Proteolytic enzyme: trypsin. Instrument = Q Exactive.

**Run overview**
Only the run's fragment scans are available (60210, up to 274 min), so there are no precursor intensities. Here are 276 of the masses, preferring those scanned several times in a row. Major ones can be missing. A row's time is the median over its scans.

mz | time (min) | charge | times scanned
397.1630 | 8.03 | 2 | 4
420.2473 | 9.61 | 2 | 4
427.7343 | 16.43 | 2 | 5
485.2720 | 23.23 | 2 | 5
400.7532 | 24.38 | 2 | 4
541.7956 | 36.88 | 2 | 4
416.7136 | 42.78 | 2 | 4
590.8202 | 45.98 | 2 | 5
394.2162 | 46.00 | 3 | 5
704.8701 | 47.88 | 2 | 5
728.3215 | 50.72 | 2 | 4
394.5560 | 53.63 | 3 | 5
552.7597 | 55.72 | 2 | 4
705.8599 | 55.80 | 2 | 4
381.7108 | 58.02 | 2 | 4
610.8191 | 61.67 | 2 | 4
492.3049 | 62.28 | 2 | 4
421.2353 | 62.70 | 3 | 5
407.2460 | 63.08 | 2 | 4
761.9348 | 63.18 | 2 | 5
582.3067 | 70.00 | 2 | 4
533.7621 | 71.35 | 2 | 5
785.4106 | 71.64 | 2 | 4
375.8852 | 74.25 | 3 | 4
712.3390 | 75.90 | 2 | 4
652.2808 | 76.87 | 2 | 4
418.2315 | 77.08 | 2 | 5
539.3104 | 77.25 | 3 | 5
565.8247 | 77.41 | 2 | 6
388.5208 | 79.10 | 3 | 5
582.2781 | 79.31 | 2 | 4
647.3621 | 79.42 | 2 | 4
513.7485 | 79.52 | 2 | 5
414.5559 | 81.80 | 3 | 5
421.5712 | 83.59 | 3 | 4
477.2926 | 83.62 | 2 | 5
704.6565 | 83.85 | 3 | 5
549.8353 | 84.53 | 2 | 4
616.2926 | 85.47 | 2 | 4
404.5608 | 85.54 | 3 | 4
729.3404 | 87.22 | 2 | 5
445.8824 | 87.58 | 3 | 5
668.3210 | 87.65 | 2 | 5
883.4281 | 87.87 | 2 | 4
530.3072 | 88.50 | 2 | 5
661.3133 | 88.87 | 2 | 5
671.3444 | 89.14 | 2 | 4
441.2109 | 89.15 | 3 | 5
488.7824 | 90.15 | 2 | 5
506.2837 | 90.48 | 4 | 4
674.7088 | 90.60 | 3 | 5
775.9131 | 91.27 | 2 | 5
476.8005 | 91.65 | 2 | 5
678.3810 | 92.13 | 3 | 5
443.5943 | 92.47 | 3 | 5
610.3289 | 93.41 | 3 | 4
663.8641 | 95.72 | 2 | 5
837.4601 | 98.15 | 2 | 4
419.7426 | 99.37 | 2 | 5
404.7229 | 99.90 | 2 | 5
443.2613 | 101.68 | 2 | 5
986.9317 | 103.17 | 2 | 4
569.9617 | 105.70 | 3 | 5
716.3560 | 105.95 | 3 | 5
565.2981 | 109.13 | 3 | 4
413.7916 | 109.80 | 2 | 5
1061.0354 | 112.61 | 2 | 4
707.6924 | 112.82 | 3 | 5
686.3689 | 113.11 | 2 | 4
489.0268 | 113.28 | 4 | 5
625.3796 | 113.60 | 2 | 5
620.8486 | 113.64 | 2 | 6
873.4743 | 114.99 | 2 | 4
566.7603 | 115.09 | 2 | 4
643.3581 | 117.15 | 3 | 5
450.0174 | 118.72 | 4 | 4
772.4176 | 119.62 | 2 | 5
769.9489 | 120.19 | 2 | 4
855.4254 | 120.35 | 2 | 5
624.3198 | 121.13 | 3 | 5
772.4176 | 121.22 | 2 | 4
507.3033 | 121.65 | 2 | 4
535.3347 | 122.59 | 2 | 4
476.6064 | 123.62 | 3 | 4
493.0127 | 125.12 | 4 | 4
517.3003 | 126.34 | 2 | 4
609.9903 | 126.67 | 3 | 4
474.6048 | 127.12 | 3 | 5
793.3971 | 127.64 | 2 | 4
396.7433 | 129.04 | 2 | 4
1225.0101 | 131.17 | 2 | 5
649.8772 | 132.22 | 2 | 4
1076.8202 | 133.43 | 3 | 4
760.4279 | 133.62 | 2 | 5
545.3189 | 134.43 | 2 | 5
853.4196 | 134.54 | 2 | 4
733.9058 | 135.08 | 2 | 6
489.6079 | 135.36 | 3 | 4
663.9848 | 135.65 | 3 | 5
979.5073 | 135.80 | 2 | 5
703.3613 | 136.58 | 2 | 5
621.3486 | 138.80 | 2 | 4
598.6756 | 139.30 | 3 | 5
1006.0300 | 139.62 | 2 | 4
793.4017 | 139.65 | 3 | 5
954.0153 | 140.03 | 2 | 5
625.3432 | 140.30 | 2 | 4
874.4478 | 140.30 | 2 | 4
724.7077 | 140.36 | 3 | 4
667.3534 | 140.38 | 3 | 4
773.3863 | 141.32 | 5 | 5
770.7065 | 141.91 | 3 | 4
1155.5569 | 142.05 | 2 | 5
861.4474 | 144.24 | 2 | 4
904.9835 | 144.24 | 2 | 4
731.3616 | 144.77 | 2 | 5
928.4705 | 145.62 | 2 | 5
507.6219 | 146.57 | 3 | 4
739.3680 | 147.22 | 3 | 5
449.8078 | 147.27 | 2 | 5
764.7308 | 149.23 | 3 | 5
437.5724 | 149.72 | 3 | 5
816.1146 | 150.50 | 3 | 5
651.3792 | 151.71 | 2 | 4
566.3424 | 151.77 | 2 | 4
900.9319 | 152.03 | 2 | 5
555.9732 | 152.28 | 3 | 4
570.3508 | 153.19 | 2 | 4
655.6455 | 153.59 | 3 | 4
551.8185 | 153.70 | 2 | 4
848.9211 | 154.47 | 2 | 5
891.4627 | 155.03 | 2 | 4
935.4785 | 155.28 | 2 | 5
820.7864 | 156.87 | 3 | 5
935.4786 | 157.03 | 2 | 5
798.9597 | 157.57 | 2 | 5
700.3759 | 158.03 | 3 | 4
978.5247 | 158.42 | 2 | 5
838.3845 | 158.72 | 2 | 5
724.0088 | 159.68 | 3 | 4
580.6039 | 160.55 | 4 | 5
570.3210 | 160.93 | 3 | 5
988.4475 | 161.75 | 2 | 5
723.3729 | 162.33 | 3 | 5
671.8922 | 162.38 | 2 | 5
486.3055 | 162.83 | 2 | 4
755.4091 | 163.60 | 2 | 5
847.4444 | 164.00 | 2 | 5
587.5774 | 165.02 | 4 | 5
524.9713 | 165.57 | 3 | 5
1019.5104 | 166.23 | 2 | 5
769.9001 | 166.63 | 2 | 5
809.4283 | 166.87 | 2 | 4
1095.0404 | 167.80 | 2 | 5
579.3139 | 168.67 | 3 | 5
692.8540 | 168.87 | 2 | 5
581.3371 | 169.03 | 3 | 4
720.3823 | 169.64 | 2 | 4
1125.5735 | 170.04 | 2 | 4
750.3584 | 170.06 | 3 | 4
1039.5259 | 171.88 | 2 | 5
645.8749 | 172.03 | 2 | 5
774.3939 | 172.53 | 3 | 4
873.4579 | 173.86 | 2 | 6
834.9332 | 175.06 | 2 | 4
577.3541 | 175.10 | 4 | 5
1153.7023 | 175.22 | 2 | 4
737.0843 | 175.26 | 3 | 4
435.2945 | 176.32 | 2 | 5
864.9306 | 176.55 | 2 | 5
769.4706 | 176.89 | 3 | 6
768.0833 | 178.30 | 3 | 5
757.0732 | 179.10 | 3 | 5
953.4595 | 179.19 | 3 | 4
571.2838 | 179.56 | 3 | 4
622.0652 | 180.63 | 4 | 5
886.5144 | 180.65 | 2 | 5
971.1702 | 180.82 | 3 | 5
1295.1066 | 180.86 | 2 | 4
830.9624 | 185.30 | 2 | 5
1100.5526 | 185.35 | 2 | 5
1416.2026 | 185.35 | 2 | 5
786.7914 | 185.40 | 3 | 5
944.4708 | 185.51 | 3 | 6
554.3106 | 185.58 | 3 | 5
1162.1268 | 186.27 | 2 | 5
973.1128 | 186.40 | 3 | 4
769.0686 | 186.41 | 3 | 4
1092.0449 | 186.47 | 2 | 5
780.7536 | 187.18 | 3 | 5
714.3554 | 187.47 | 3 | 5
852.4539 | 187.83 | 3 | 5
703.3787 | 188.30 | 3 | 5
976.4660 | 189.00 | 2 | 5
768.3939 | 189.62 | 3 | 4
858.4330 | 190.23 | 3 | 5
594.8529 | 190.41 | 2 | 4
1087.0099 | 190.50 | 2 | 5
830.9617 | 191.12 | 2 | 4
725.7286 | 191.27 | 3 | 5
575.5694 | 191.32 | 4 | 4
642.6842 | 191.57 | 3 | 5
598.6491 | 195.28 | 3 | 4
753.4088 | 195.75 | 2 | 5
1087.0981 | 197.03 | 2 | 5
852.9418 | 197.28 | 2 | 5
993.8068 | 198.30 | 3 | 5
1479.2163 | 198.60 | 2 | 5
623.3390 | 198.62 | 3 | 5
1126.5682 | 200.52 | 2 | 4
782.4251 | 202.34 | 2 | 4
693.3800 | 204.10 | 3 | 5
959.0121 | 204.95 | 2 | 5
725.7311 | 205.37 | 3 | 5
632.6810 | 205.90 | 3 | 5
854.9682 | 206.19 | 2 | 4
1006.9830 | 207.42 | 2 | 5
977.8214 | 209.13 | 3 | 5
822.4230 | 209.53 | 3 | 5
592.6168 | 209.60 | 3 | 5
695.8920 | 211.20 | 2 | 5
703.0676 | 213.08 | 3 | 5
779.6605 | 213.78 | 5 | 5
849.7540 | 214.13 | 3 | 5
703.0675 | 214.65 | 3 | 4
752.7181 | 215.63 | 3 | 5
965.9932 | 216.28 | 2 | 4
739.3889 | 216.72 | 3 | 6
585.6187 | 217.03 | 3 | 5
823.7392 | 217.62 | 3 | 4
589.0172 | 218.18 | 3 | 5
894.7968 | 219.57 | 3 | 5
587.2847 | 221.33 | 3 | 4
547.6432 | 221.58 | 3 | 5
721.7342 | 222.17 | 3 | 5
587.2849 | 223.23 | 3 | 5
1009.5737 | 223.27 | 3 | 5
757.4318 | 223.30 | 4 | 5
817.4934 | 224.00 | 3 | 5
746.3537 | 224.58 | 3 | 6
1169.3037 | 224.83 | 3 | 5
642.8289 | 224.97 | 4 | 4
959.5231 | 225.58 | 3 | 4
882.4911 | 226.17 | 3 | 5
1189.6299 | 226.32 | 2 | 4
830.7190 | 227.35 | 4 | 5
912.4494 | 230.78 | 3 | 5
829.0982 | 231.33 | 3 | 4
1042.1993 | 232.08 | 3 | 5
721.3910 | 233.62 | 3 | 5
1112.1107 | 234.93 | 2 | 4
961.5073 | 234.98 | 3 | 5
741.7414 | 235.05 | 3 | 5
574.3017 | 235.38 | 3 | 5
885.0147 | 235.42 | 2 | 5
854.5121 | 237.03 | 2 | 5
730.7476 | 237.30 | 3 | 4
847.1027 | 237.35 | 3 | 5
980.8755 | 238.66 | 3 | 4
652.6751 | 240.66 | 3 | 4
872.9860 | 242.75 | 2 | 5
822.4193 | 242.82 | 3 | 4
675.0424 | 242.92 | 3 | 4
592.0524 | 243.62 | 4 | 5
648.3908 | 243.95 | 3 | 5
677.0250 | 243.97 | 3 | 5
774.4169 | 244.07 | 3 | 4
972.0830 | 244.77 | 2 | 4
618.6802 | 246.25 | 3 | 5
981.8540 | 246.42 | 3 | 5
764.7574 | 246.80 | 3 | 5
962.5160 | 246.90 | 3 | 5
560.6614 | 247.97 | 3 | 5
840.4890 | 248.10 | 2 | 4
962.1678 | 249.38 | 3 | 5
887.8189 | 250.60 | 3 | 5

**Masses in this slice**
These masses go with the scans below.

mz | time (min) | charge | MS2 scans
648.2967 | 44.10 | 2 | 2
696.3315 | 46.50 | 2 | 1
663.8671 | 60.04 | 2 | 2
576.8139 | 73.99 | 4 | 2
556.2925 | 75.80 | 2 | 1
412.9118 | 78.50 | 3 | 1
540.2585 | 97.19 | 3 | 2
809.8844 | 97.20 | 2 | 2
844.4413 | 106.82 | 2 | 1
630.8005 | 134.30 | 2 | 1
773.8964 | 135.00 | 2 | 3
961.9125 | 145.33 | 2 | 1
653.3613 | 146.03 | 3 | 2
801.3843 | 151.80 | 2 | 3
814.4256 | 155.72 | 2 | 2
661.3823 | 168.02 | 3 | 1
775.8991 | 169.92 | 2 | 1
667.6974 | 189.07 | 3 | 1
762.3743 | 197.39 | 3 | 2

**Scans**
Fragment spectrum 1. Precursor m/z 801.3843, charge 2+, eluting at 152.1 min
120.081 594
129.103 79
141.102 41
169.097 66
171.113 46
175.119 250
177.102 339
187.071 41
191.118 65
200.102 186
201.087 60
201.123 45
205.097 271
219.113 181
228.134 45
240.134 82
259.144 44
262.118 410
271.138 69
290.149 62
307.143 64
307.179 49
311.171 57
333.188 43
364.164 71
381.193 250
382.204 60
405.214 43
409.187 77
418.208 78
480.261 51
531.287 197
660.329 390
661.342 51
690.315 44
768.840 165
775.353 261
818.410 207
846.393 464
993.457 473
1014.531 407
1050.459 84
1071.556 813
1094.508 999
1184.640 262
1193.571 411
Annotated peaks: nothing assigned
Peptide call: unassigned

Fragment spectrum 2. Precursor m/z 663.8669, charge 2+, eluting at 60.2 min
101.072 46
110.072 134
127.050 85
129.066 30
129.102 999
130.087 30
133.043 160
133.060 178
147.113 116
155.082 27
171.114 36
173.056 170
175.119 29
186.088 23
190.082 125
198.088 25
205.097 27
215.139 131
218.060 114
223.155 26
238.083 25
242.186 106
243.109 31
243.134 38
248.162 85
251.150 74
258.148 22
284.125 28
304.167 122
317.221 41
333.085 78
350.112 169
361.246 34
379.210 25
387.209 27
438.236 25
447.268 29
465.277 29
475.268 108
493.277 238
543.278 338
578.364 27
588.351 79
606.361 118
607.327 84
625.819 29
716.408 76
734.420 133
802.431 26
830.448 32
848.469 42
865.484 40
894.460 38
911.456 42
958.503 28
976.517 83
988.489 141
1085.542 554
Annotated peaks: nothing assigned
Peptide call: unassigned

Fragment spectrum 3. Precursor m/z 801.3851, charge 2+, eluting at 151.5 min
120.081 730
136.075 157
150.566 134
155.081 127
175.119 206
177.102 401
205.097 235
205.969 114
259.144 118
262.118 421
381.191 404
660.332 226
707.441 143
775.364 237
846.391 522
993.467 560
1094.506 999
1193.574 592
Annotated peaks:
y1	175.119
y6	660.332
y7	775.364
y8	846.391
y9	993.467
y10	1094.506
y11	1193.574
b2	205.097
b3	262.118
a2	177.102
imm(F)	120.081
Peptide call: GFGFVTFADEGVAD(me)R [55%]; GFGFVTFADE(me)GVADR [30%]
The site of the modification is ambiguous.

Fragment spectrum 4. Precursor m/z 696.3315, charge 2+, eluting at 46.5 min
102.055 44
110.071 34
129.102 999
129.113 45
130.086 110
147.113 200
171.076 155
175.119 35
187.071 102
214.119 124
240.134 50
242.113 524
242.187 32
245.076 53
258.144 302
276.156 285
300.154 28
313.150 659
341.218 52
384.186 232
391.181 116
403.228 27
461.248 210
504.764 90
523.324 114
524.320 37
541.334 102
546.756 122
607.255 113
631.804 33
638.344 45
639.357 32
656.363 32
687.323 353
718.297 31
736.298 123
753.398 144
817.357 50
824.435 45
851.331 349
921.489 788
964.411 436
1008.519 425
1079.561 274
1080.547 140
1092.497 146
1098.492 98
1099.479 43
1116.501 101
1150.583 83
Annotated peaks:
y1	147.113
y2	276.156
y3	391.181
y5	607.255
y6	736.298
y7	851.331
y8	964.411
y9	1092.497
y9²⁺	546.756
y11²⁺	631.804
b2	187.071
b3	300.154
b5	541.334
b6	656.363
b10	1116.501
y1-H2O	129.102
y1-NH3	130.086
y2-H2O	258.144
b5-H2O	523.324
b6-H2O	638.344
b10-H2O	1098.492
b10-NH3	1099.479
a1	102.055
prec-H2O²⁺	687.323
Peptide call: EGLKLDESEDEK [99%]

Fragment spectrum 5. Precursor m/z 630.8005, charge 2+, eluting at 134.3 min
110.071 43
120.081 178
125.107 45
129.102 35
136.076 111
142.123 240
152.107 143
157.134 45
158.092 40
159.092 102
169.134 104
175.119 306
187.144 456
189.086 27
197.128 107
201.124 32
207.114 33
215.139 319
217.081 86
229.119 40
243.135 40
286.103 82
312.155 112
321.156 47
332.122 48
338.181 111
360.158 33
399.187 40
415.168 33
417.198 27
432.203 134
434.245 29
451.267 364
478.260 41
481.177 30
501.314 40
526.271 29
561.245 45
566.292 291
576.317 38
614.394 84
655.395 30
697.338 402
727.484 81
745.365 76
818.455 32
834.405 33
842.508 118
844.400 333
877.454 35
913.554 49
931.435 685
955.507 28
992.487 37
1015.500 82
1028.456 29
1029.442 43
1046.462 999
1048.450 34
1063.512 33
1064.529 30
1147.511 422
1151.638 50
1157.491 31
Annotated peaks:
y1	175.119
y2	338.181
y3	451.267
y4	566.292
y5	697.338
y6	844.400
y7	931.435
y8	1046.462
y9	1147.511
b2	215.139
b4	417.198
y1-NH3	158.092
y2-NH3	321.156
y8-H2O	1028.456
y8-NH3	1029.442
b2-H2O	197.128
b3-H2O	312.155
b4-H2O	399.187
a2	187.144
internal-TD-CO	189.086
internal-DL-CO	201.124
internal-TD	217.081
internal-DL	229.119
internal-MDL	360.158
internal-DSFM	481.177
imm(F)	120.081
imm(Y)	136.076
Peptide call: LTDSFMDLYR [99%]

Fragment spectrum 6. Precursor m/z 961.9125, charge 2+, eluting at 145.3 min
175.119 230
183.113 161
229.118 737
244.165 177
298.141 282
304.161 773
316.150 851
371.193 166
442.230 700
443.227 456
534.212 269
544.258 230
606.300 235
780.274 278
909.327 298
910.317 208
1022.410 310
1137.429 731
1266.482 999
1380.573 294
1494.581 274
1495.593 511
Annotated peaks:
y1	175.119
y2	304.161
y4	534.212
y6	780.274
y7	909.327
y8	1022.410
y9	1137.429
y10	1266.482
y12	1494.581
b2	229.118
b3	316.150
b5	544.258
b3-H2O	298.141
Peptide call: LDSLDLEDLEMDDDER [99%]

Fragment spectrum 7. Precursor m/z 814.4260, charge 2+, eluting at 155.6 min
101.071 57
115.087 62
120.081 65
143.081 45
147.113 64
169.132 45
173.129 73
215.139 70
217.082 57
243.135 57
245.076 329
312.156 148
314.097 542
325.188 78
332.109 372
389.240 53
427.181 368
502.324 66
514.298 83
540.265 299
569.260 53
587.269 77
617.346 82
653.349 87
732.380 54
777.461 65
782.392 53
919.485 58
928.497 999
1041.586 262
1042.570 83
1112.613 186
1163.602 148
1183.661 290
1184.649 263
Annotated peaks:
y1	147.113
y3	389.240
y4	502.324
y5	617.346
y6	732.380
y8	928.497
y9	1041.586
y10	1112.613
y11	1183.661
b2	245.076
b3	332.109
b6	587.269
b3-H2O	314.097
b4-H2O	427.181
b6-H2O	569.260
a2	217.082
internal-AA-CO	115.087
internal-AA	143.081
internal-IE-CO	215.139
internal-IE	243.135
internal-PVD	312.156
internal-PVDDL	540.265
internal-PVDDLI	653.349
Peptide call: DESIAALPVDDLIEK [99%]

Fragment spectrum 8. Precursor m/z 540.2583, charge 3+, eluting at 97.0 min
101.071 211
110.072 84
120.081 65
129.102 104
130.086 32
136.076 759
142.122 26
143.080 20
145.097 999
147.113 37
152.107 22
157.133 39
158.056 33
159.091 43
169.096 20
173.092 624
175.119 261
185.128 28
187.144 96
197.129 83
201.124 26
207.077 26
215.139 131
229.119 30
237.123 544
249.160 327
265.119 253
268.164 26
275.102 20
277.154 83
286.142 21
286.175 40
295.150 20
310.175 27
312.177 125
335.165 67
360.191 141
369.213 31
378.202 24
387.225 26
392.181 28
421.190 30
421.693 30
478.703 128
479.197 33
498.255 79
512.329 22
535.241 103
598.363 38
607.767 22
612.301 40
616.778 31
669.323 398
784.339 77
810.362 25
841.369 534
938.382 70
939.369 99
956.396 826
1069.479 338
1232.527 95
Annotated peaks:
y1	175.119
y2	312.177
y3	498.255
y6	784.339
y7	841.369
y7²⁺	421.190
y8	956.396
y8²⁺	478.703
y9	1069.479
y9²⁺	535.241
y10	1232.527
y10²⁺	616.778
b2	173.092
b3	286.175
b4	387.225
y2-NH3	295.150
y8-H2O	938.382
y8-NH3	939.369
y10-H2O²⁺	607.767
b3-H2O	268.164
b4-H2O	369.213
a2	145.097
internal-AI-CO	157.133
internal-AI	185.128
internal-IT-CO	187.144
internal-IT-H2O	197.129
internal-ID-CO	201.124
internal-IT	215.139
internal-ID	229.119
internal-TY-CO	237.123
internal-YI-CO	249.160
internal-TY	265.119
internal-YI	277.154
internal-ITY-H2O	360.191
internal-ITY	378.202
internal-YID	392.181
imm(H)	110.072
imm(Y)	136.076
imm(W)	159.091
y7²⁺ 13C	421.693
Peptide call: TAITYIDGNGDWHR [95%]

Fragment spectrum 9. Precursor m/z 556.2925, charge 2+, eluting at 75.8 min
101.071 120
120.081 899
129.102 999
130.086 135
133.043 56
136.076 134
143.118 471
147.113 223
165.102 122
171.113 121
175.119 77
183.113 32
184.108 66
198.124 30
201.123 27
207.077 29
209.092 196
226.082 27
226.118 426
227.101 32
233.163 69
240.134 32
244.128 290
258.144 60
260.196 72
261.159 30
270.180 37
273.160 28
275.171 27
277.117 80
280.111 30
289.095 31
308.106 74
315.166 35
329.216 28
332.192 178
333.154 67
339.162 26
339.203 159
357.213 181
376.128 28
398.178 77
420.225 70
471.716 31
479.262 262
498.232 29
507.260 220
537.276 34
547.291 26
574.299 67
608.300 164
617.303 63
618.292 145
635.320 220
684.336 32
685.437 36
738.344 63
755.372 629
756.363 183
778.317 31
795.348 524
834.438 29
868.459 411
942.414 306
Annotated peaks:
y1	147.113
y2	275.171
y3	332.192
y4	479.262
y4²⁺	240.134
y5	608.300
y6	755.372
y7	868.459
b2	244.128
b3	357.213
y1-H2O	129.102
y1-NH3	130.086
y2-NH3	258.144
y3-NH3	315.166
y6-NH3	738.344
b2-H2O	226.118
b2-NH3	227.101
b3-H2O	339.203
a3	329.216
prec-H2O²⁺	547.291
internal-IF-CO	233.163
internal-IF	261.159
internal-FE	277.117
internal-FGQ	333.154
imm(Q)	101.071
imm(F)	120.081
Peptide call: DKIFEFGQK [99%]
Another precursor seems to contribute: GLFC(cam)QSC(cam)IK/2 at m/z 556.76, with b2 171.113, y2 260.196, y3 420.225, y4 507.260, y5 635.320, y6 795.348, y7 942.414

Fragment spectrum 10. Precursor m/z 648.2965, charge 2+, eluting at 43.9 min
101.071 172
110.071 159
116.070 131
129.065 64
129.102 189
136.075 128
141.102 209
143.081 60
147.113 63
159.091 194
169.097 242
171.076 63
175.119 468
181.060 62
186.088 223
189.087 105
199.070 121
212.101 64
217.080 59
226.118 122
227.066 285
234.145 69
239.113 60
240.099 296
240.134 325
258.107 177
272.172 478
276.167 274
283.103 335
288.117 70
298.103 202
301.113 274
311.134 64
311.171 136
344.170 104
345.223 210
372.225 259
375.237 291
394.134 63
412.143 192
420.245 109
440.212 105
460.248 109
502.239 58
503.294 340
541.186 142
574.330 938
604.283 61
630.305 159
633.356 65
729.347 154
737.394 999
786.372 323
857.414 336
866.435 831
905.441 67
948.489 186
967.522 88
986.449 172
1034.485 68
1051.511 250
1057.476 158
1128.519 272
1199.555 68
Annotated peaks:
y1	175.119
y2	276.167
y3	375.237
y4	503.294
y5	574.330
y6	737.394
y7	866.435
y9	1051.511
y9-NH3	1034.485
b2-H2O	227.066
b4-H2O	412.143
b5-H2O	541.186
a2	217.080
internal-GQ	186.088
internal-QE-H2O	240.099
internal-QE	258.107
internal-DGQ	301.113
imm(Q)	101.071
imm(Y)	136.075
Peptide call: EDGQEYAQVTR [99%]

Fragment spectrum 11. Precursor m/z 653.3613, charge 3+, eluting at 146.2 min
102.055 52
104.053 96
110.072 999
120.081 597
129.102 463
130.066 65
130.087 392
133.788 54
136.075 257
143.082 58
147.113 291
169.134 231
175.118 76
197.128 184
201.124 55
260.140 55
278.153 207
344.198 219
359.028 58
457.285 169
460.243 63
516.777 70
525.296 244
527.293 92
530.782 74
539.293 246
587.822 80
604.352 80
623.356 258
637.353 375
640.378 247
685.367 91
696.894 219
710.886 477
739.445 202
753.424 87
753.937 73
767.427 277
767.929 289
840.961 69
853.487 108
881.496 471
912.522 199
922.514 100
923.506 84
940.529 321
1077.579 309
Annotated peaks:
y1	147.113
y2	278.153
y5	685.367
y7	881.496
b4	527.293
b5	640.378
b6	739.445
b7	853.487
b8	940.529
b9	1077.579
b9²⁺	539.293
b10²⁺	587.822
b11²⁺	637.353
b12²⁺	710.886
b13²⁺	767.427
b14²⁺	840.961
y1-H2O	129.102
y1-NH3	130.087
y2-H2O	260.140
b5-NH3	623.356
b8-H2O	922.514
b9-NH3²⁺	530.782
a8	912.522
internal-PV-CO	169.134
internal-PV	197.128
internal-PVF	344.198
internal-PVFLF	604.352
imm(E)	102.055
imm(M)	104.053
imm(H)	110.072
imm(F)	120.081
b13²⁺ 13C	767.929
Peptide call: RLEQLVNSHPVFLFMK [99%]

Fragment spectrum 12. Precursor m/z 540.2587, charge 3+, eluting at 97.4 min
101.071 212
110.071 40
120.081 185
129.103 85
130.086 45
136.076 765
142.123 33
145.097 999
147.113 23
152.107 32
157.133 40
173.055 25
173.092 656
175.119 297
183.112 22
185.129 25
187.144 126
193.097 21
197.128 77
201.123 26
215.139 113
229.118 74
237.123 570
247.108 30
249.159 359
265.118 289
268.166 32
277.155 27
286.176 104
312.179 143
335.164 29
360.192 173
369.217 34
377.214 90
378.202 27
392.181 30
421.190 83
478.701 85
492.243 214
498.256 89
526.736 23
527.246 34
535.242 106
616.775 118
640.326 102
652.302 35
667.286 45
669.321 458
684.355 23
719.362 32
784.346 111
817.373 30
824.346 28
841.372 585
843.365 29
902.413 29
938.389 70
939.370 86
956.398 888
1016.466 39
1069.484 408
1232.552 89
Same precursor as scan 8 and at about the same time. Shared peaks include that scan's y7, y7²⁺, y8, y8²⁺, y9, y9²⁺, y10 and y10²⁺.
Annotated peaks:
y1	175.119
y2	312.179
y3	498.256
y6	784.346
y7	841.372
y7²⁺	421.190
y8	956.398
y8²⁺	478.701
y9	1069.484
y9²⁺	535.242
y10	1232.552
y10²⁺	616.775
b2	173.092
b3	286.176
y5-H2O	652.302
y7-NH3	824.346
y8-H2O	938.389
y8-NH3	939.370
y9-NH3²⁺	526.736
b3-H2O	268.166
b4-H2O	369.217
a2	145.097
internal-AI-CO	157.133
internal-DG	173.055
internal-AI	185.129
internal-IT-CO	187.144
internal-IT-H2O	197.128
internal-ID-CO	201.123
internal-IT	215.139
internal-ID	229.118
internal-TY-CO	237.123
internal-TY-H2O	247.108
internal-YI-CO	249.159
internal-TY	265.118
internal-YI	277.155
internal-ITY-H2O	360.192
internal-ITY	378.202
internal-YID	392.181
imm(H)	110.071
imm(Y)	136.076
Peptide call: TAITYIDGNGDWHR [95%]

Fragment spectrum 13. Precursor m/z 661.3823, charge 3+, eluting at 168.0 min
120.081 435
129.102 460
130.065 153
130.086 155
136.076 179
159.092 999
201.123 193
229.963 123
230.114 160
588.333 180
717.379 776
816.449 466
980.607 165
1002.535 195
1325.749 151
Annotated peaks:
y5	588.333
y6	717.379
y7	816.449
y8	1002.535
y11	1325.749
b2	201.123
b9	980.607
y1-H2O	129.102
y1-NH3	130.086
internal-TQ	230.114
imm(W)	159.092
Peptide call: LSTQVKPLIWVEAQIEK [90%]

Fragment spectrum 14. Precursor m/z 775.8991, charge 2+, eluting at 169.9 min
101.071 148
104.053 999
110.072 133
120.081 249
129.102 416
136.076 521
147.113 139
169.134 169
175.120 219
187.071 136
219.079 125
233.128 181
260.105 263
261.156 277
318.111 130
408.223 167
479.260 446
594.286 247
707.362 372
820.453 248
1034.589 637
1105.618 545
Annotated peaks:
y1	147.113
y2	261.156
y3	408.223
y4	479.260
y5	594.286
y7	820.453
y9	1034.589
y10	1105.618
b2	187.071
b3	318.111
y1-H2O	129.102
internal-MQ	260.105
imm(Q)	101.071
imm(M)	104.053
imm(F)	120.081
Peptide call: ADMQATLLLDAFNK [99%]

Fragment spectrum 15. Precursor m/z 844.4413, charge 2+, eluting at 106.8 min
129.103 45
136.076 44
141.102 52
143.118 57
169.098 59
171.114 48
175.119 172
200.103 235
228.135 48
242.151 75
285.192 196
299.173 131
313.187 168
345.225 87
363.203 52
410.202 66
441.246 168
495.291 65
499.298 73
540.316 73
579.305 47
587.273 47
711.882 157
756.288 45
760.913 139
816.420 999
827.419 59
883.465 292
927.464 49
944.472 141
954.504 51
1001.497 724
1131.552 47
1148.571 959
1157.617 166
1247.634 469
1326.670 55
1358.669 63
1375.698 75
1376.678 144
Annotated peaks:
y1	175.119
y3	345.225
y8	816.420
y9	944.472
y10	1001.497
y11	1148.571
y12	1247.634
y13	1375.698
b3	200.103
b4	313.187
b5	441.246
b6	540.316
y11-NH3	1131.552
y13-NH3	1358.669
a4	285.192
internal-PA-CO	141.102
internal-GL-CO	143.118
internal-PA	169.098
internal-GL	171.114
internal-QV	228.135
internal-LQ	242.151
internal-GLQ	299.173
Peptide call: AAGLQVFGQPASTDVAR [99%]

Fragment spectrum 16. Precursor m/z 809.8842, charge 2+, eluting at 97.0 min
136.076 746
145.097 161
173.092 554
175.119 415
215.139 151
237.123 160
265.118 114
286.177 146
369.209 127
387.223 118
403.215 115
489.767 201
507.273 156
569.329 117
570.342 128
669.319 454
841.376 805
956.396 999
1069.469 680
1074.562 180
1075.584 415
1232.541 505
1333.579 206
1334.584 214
The same neutral mass as scan 12, in a different charge state and at about the same time. The peaks in common include that scan's b2, b3, y1, y7, y8, y9 and y10.
Annotated peaks:
y1	175.119
y7	841.376
y8	956.396
y9	1069.469
y10	1232.541
y11	1333.579
b2	173.092
b3	286.177
b4	387.223
b4-H2O	369.209
a2	145.097
internal-IT	215.139
internal-TY-CO	237.123
internal-TY	265.118
imm(Y)	136.076
y11 13C	1334.584
Peptide call: TAITYIDGNGDWHR [95%]

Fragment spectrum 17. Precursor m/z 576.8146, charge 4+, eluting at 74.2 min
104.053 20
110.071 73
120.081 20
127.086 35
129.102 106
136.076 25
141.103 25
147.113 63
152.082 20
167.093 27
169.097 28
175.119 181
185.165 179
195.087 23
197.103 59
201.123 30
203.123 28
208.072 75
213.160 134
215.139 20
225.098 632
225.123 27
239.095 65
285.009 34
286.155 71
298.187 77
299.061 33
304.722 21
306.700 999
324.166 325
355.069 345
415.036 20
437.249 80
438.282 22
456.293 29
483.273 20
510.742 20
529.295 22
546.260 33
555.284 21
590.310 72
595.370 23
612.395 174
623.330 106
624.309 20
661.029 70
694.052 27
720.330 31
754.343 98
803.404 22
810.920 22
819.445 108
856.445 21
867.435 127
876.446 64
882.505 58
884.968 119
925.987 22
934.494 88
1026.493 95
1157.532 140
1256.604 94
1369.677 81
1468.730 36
Annotated peaks:
y1	175.119
y5	612.395
y5²⁺	306.700
y15²⁺	819.445
y16²⁺	884.968
y16³⁺	590.310
y17²⁺	934.494
y17³⁺	623.330
y18³⁺	661.029
y19³⁺	694.052
b2	225.098
b3	324.166
b4	437.249
y5-NH3	595.370
y5-NH3²⁺	298.187
y15-NH3²⁺	810.920
y16-NH3²⁺	876.446
y17-NH3²⁺	925.987
a2	197.103
internal-PA-CO	141.103
internal-PA	169.097
internal-VI-CO	185.165
internal-SI	201.123
internal-VI	213.160
internal-PALR	438.282
imm(M)	104.053
imm(H)	110.071
Peptide call: SHVIVMGATNRPNSIDPALRR [90%]

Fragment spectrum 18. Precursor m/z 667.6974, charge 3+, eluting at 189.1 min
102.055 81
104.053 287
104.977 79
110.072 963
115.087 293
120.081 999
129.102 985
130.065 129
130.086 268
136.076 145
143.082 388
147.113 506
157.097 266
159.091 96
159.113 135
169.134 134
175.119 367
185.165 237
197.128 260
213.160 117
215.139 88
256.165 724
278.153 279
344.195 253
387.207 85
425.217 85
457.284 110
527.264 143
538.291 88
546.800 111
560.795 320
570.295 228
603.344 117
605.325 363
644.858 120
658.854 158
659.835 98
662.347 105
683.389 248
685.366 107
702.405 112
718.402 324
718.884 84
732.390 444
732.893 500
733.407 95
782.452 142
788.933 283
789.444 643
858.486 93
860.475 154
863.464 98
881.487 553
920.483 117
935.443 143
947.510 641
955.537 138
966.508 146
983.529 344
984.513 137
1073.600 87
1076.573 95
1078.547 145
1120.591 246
Annotated peaks:
y1	147.113
y2	278.153
y3	425.217
y5	685.366
y7	881.487
b4	570.295
b5	683.389
b6	782.452
b8	983.529
b9	1120.591
b9²⁺	560.795
b11²⁺	658.854
b12²⁺	732.390
b13²⁺	788.933
y1-H2O	129.102
y1-NH3	130.086
b8-NH3	966.508
internal-PV-CO	169.134
internal-LV-CO	185.165
internal-PV	197.128
internal-LV	213.160
internal-PVF	344.195
imm(E)	102.055
imm(M)	104.053
imm(H)	110.072
imm(F)	120.081
b12²⁺ 13C	732.893
Peptide call: (carb)-RLEQLVNSHPVFLFMK [45%]

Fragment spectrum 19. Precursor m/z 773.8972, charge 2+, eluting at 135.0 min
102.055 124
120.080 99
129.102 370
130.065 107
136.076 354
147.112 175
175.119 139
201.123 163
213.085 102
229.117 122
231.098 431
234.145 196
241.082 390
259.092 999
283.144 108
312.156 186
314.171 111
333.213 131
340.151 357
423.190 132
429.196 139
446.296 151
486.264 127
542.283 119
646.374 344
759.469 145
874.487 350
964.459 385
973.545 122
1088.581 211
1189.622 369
Annotated peaks:
y1	147.112
y2	234.145
y3	333.213
y4	446.296
y6	646.374
y7	759.469
y8	874.487
y9	973.545
y10	1088.581
y11	1189.622
b2	259.092
y1-H2O	129.102
b2-H2O	241.082
b3-H2O	340.151
a1	102.055
a2	231.098
internal-VT	201.123
internal-EV	229.117
internal-IAE	314.171
internal-DIAE	429.196
Peptide call: EEVTDVDIAEIVSK [99%]

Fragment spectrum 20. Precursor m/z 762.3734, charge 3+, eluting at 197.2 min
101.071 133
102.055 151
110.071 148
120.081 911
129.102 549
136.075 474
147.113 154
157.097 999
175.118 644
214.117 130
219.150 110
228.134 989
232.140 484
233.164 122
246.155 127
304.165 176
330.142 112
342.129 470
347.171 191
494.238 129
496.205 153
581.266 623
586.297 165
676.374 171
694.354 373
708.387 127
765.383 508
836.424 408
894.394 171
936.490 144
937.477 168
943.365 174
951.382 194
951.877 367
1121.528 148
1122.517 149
Annotated peaks:
y1	175.118
y2	232.140
y4	494.238
y5	581.266
y6	694.354
y7	765.383
y8	836.424
y9	937.477
b3	347.171
b8	936.490
b3-NH3	330.142
a1	101.071
internal-PED	342.129
imm(E)	102.055
imm(F)	120.081
Peptide call: QAFVEFLTPEDATAALSFDGR [99%]

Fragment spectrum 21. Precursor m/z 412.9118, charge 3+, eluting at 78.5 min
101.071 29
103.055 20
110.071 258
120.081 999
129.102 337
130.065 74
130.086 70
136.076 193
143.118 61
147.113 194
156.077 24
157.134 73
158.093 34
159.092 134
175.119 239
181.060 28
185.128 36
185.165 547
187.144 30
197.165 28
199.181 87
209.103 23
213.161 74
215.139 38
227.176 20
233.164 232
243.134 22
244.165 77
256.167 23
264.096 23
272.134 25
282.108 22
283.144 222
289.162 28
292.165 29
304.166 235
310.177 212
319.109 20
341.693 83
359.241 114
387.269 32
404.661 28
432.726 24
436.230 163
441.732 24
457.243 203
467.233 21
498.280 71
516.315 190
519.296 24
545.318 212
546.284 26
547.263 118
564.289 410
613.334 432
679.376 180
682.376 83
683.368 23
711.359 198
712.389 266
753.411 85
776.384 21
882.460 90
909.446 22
Annotated peaks:
y1	175.119
y3	359.241
y4	545.318
y5	682.376
y5²⁺	341.693
y6	753.411
y7	882.460
y7²⁺	441.732
y8²⁺	498.280
y1-NH3	158.093
y7-H2O²⁺	432.726
imm(H)	110.071
imm(W)	159.092
Peptide call: KLLEAHWAIR [99%]

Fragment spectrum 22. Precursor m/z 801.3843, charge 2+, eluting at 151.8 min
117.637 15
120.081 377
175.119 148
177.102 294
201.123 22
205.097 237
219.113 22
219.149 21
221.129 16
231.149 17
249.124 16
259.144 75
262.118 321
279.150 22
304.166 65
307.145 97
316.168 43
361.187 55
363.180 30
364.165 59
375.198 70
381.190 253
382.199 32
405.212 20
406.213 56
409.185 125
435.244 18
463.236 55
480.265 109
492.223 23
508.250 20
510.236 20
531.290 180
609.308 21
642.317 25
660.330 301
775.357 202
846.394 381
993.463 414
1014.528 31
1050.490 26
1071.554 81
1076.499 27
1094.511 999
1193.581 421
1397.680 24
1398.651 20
Annotated peaks: nothing assigned
Peptide call: no peptide assigned

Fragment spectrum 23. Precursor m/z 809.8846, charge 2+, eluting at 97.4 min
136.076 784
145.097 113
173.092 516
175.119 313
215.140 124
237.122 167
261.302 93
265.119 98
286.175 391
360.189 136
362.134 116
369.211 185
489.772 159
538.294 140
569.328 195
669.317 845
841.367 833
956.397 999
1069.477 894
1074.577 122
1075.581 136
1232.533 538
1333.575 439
The same neutral mass as scan 12, at another charge and at about the same time. The peaks in common include that scan's b2, b3, y1, y7, y8, y9 and y10.
Annotated peaks:
y1	175.119
y7	841.367
y8	956.397
y9	1069.477
y10	1232.533
y11	1333.575
b2	173.092
b3	286.175
b4-H2O	369.211
a2	145.097
internal-IT	215.140
internal-TY-CO	237.122
internal-TY	265.119
imm(Y)	136.076
Peptide call: TAITYIDGNGDWHR [95%]

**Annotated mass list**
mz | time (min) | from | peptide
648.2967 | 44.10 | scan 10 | EDGQEYAQVTR
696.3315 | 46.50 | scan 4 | EGLKLDESEDEK
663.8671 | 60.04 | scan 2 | unknown
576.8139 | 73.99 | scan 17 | SHVIVMGATNRPNSIDPALRR
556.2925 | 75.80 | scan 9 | DKIFEFGQK
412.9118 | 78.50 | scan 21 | KLLEAHWAIR
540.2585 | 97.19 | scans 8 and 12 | TAITYIDGNGDWHR
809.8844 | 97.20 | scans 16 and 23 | TAITYIDGNGDWHR
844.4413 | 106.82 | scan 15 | AAGLQVFGQPASTDVAR
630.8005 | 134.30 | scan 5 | LTDSFMDLYR
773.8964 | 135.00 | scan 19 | EEVTDVDIAEIVSK
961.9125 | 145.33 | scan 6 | LDSLDLEDLEMDDDER
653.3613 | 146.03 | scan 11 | RLEQLVNSHPVFLFMK
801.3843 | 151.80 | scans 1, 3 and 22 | GFGFVTFADEGVAD(me)R (site uncertain)
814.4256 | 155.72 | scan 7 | DESIAALPVDDLIEK
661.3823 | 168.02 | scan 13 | LSTQVKPLIWVEAQIEK
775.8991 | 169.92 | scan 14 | ADMQATLLLDAFNK
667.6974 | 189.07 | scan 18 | (carb)-RLEQLVNSHPVFLFMK (only a guess)
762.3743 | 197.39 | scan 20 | QAFVEFLTPEDATAALSFDGR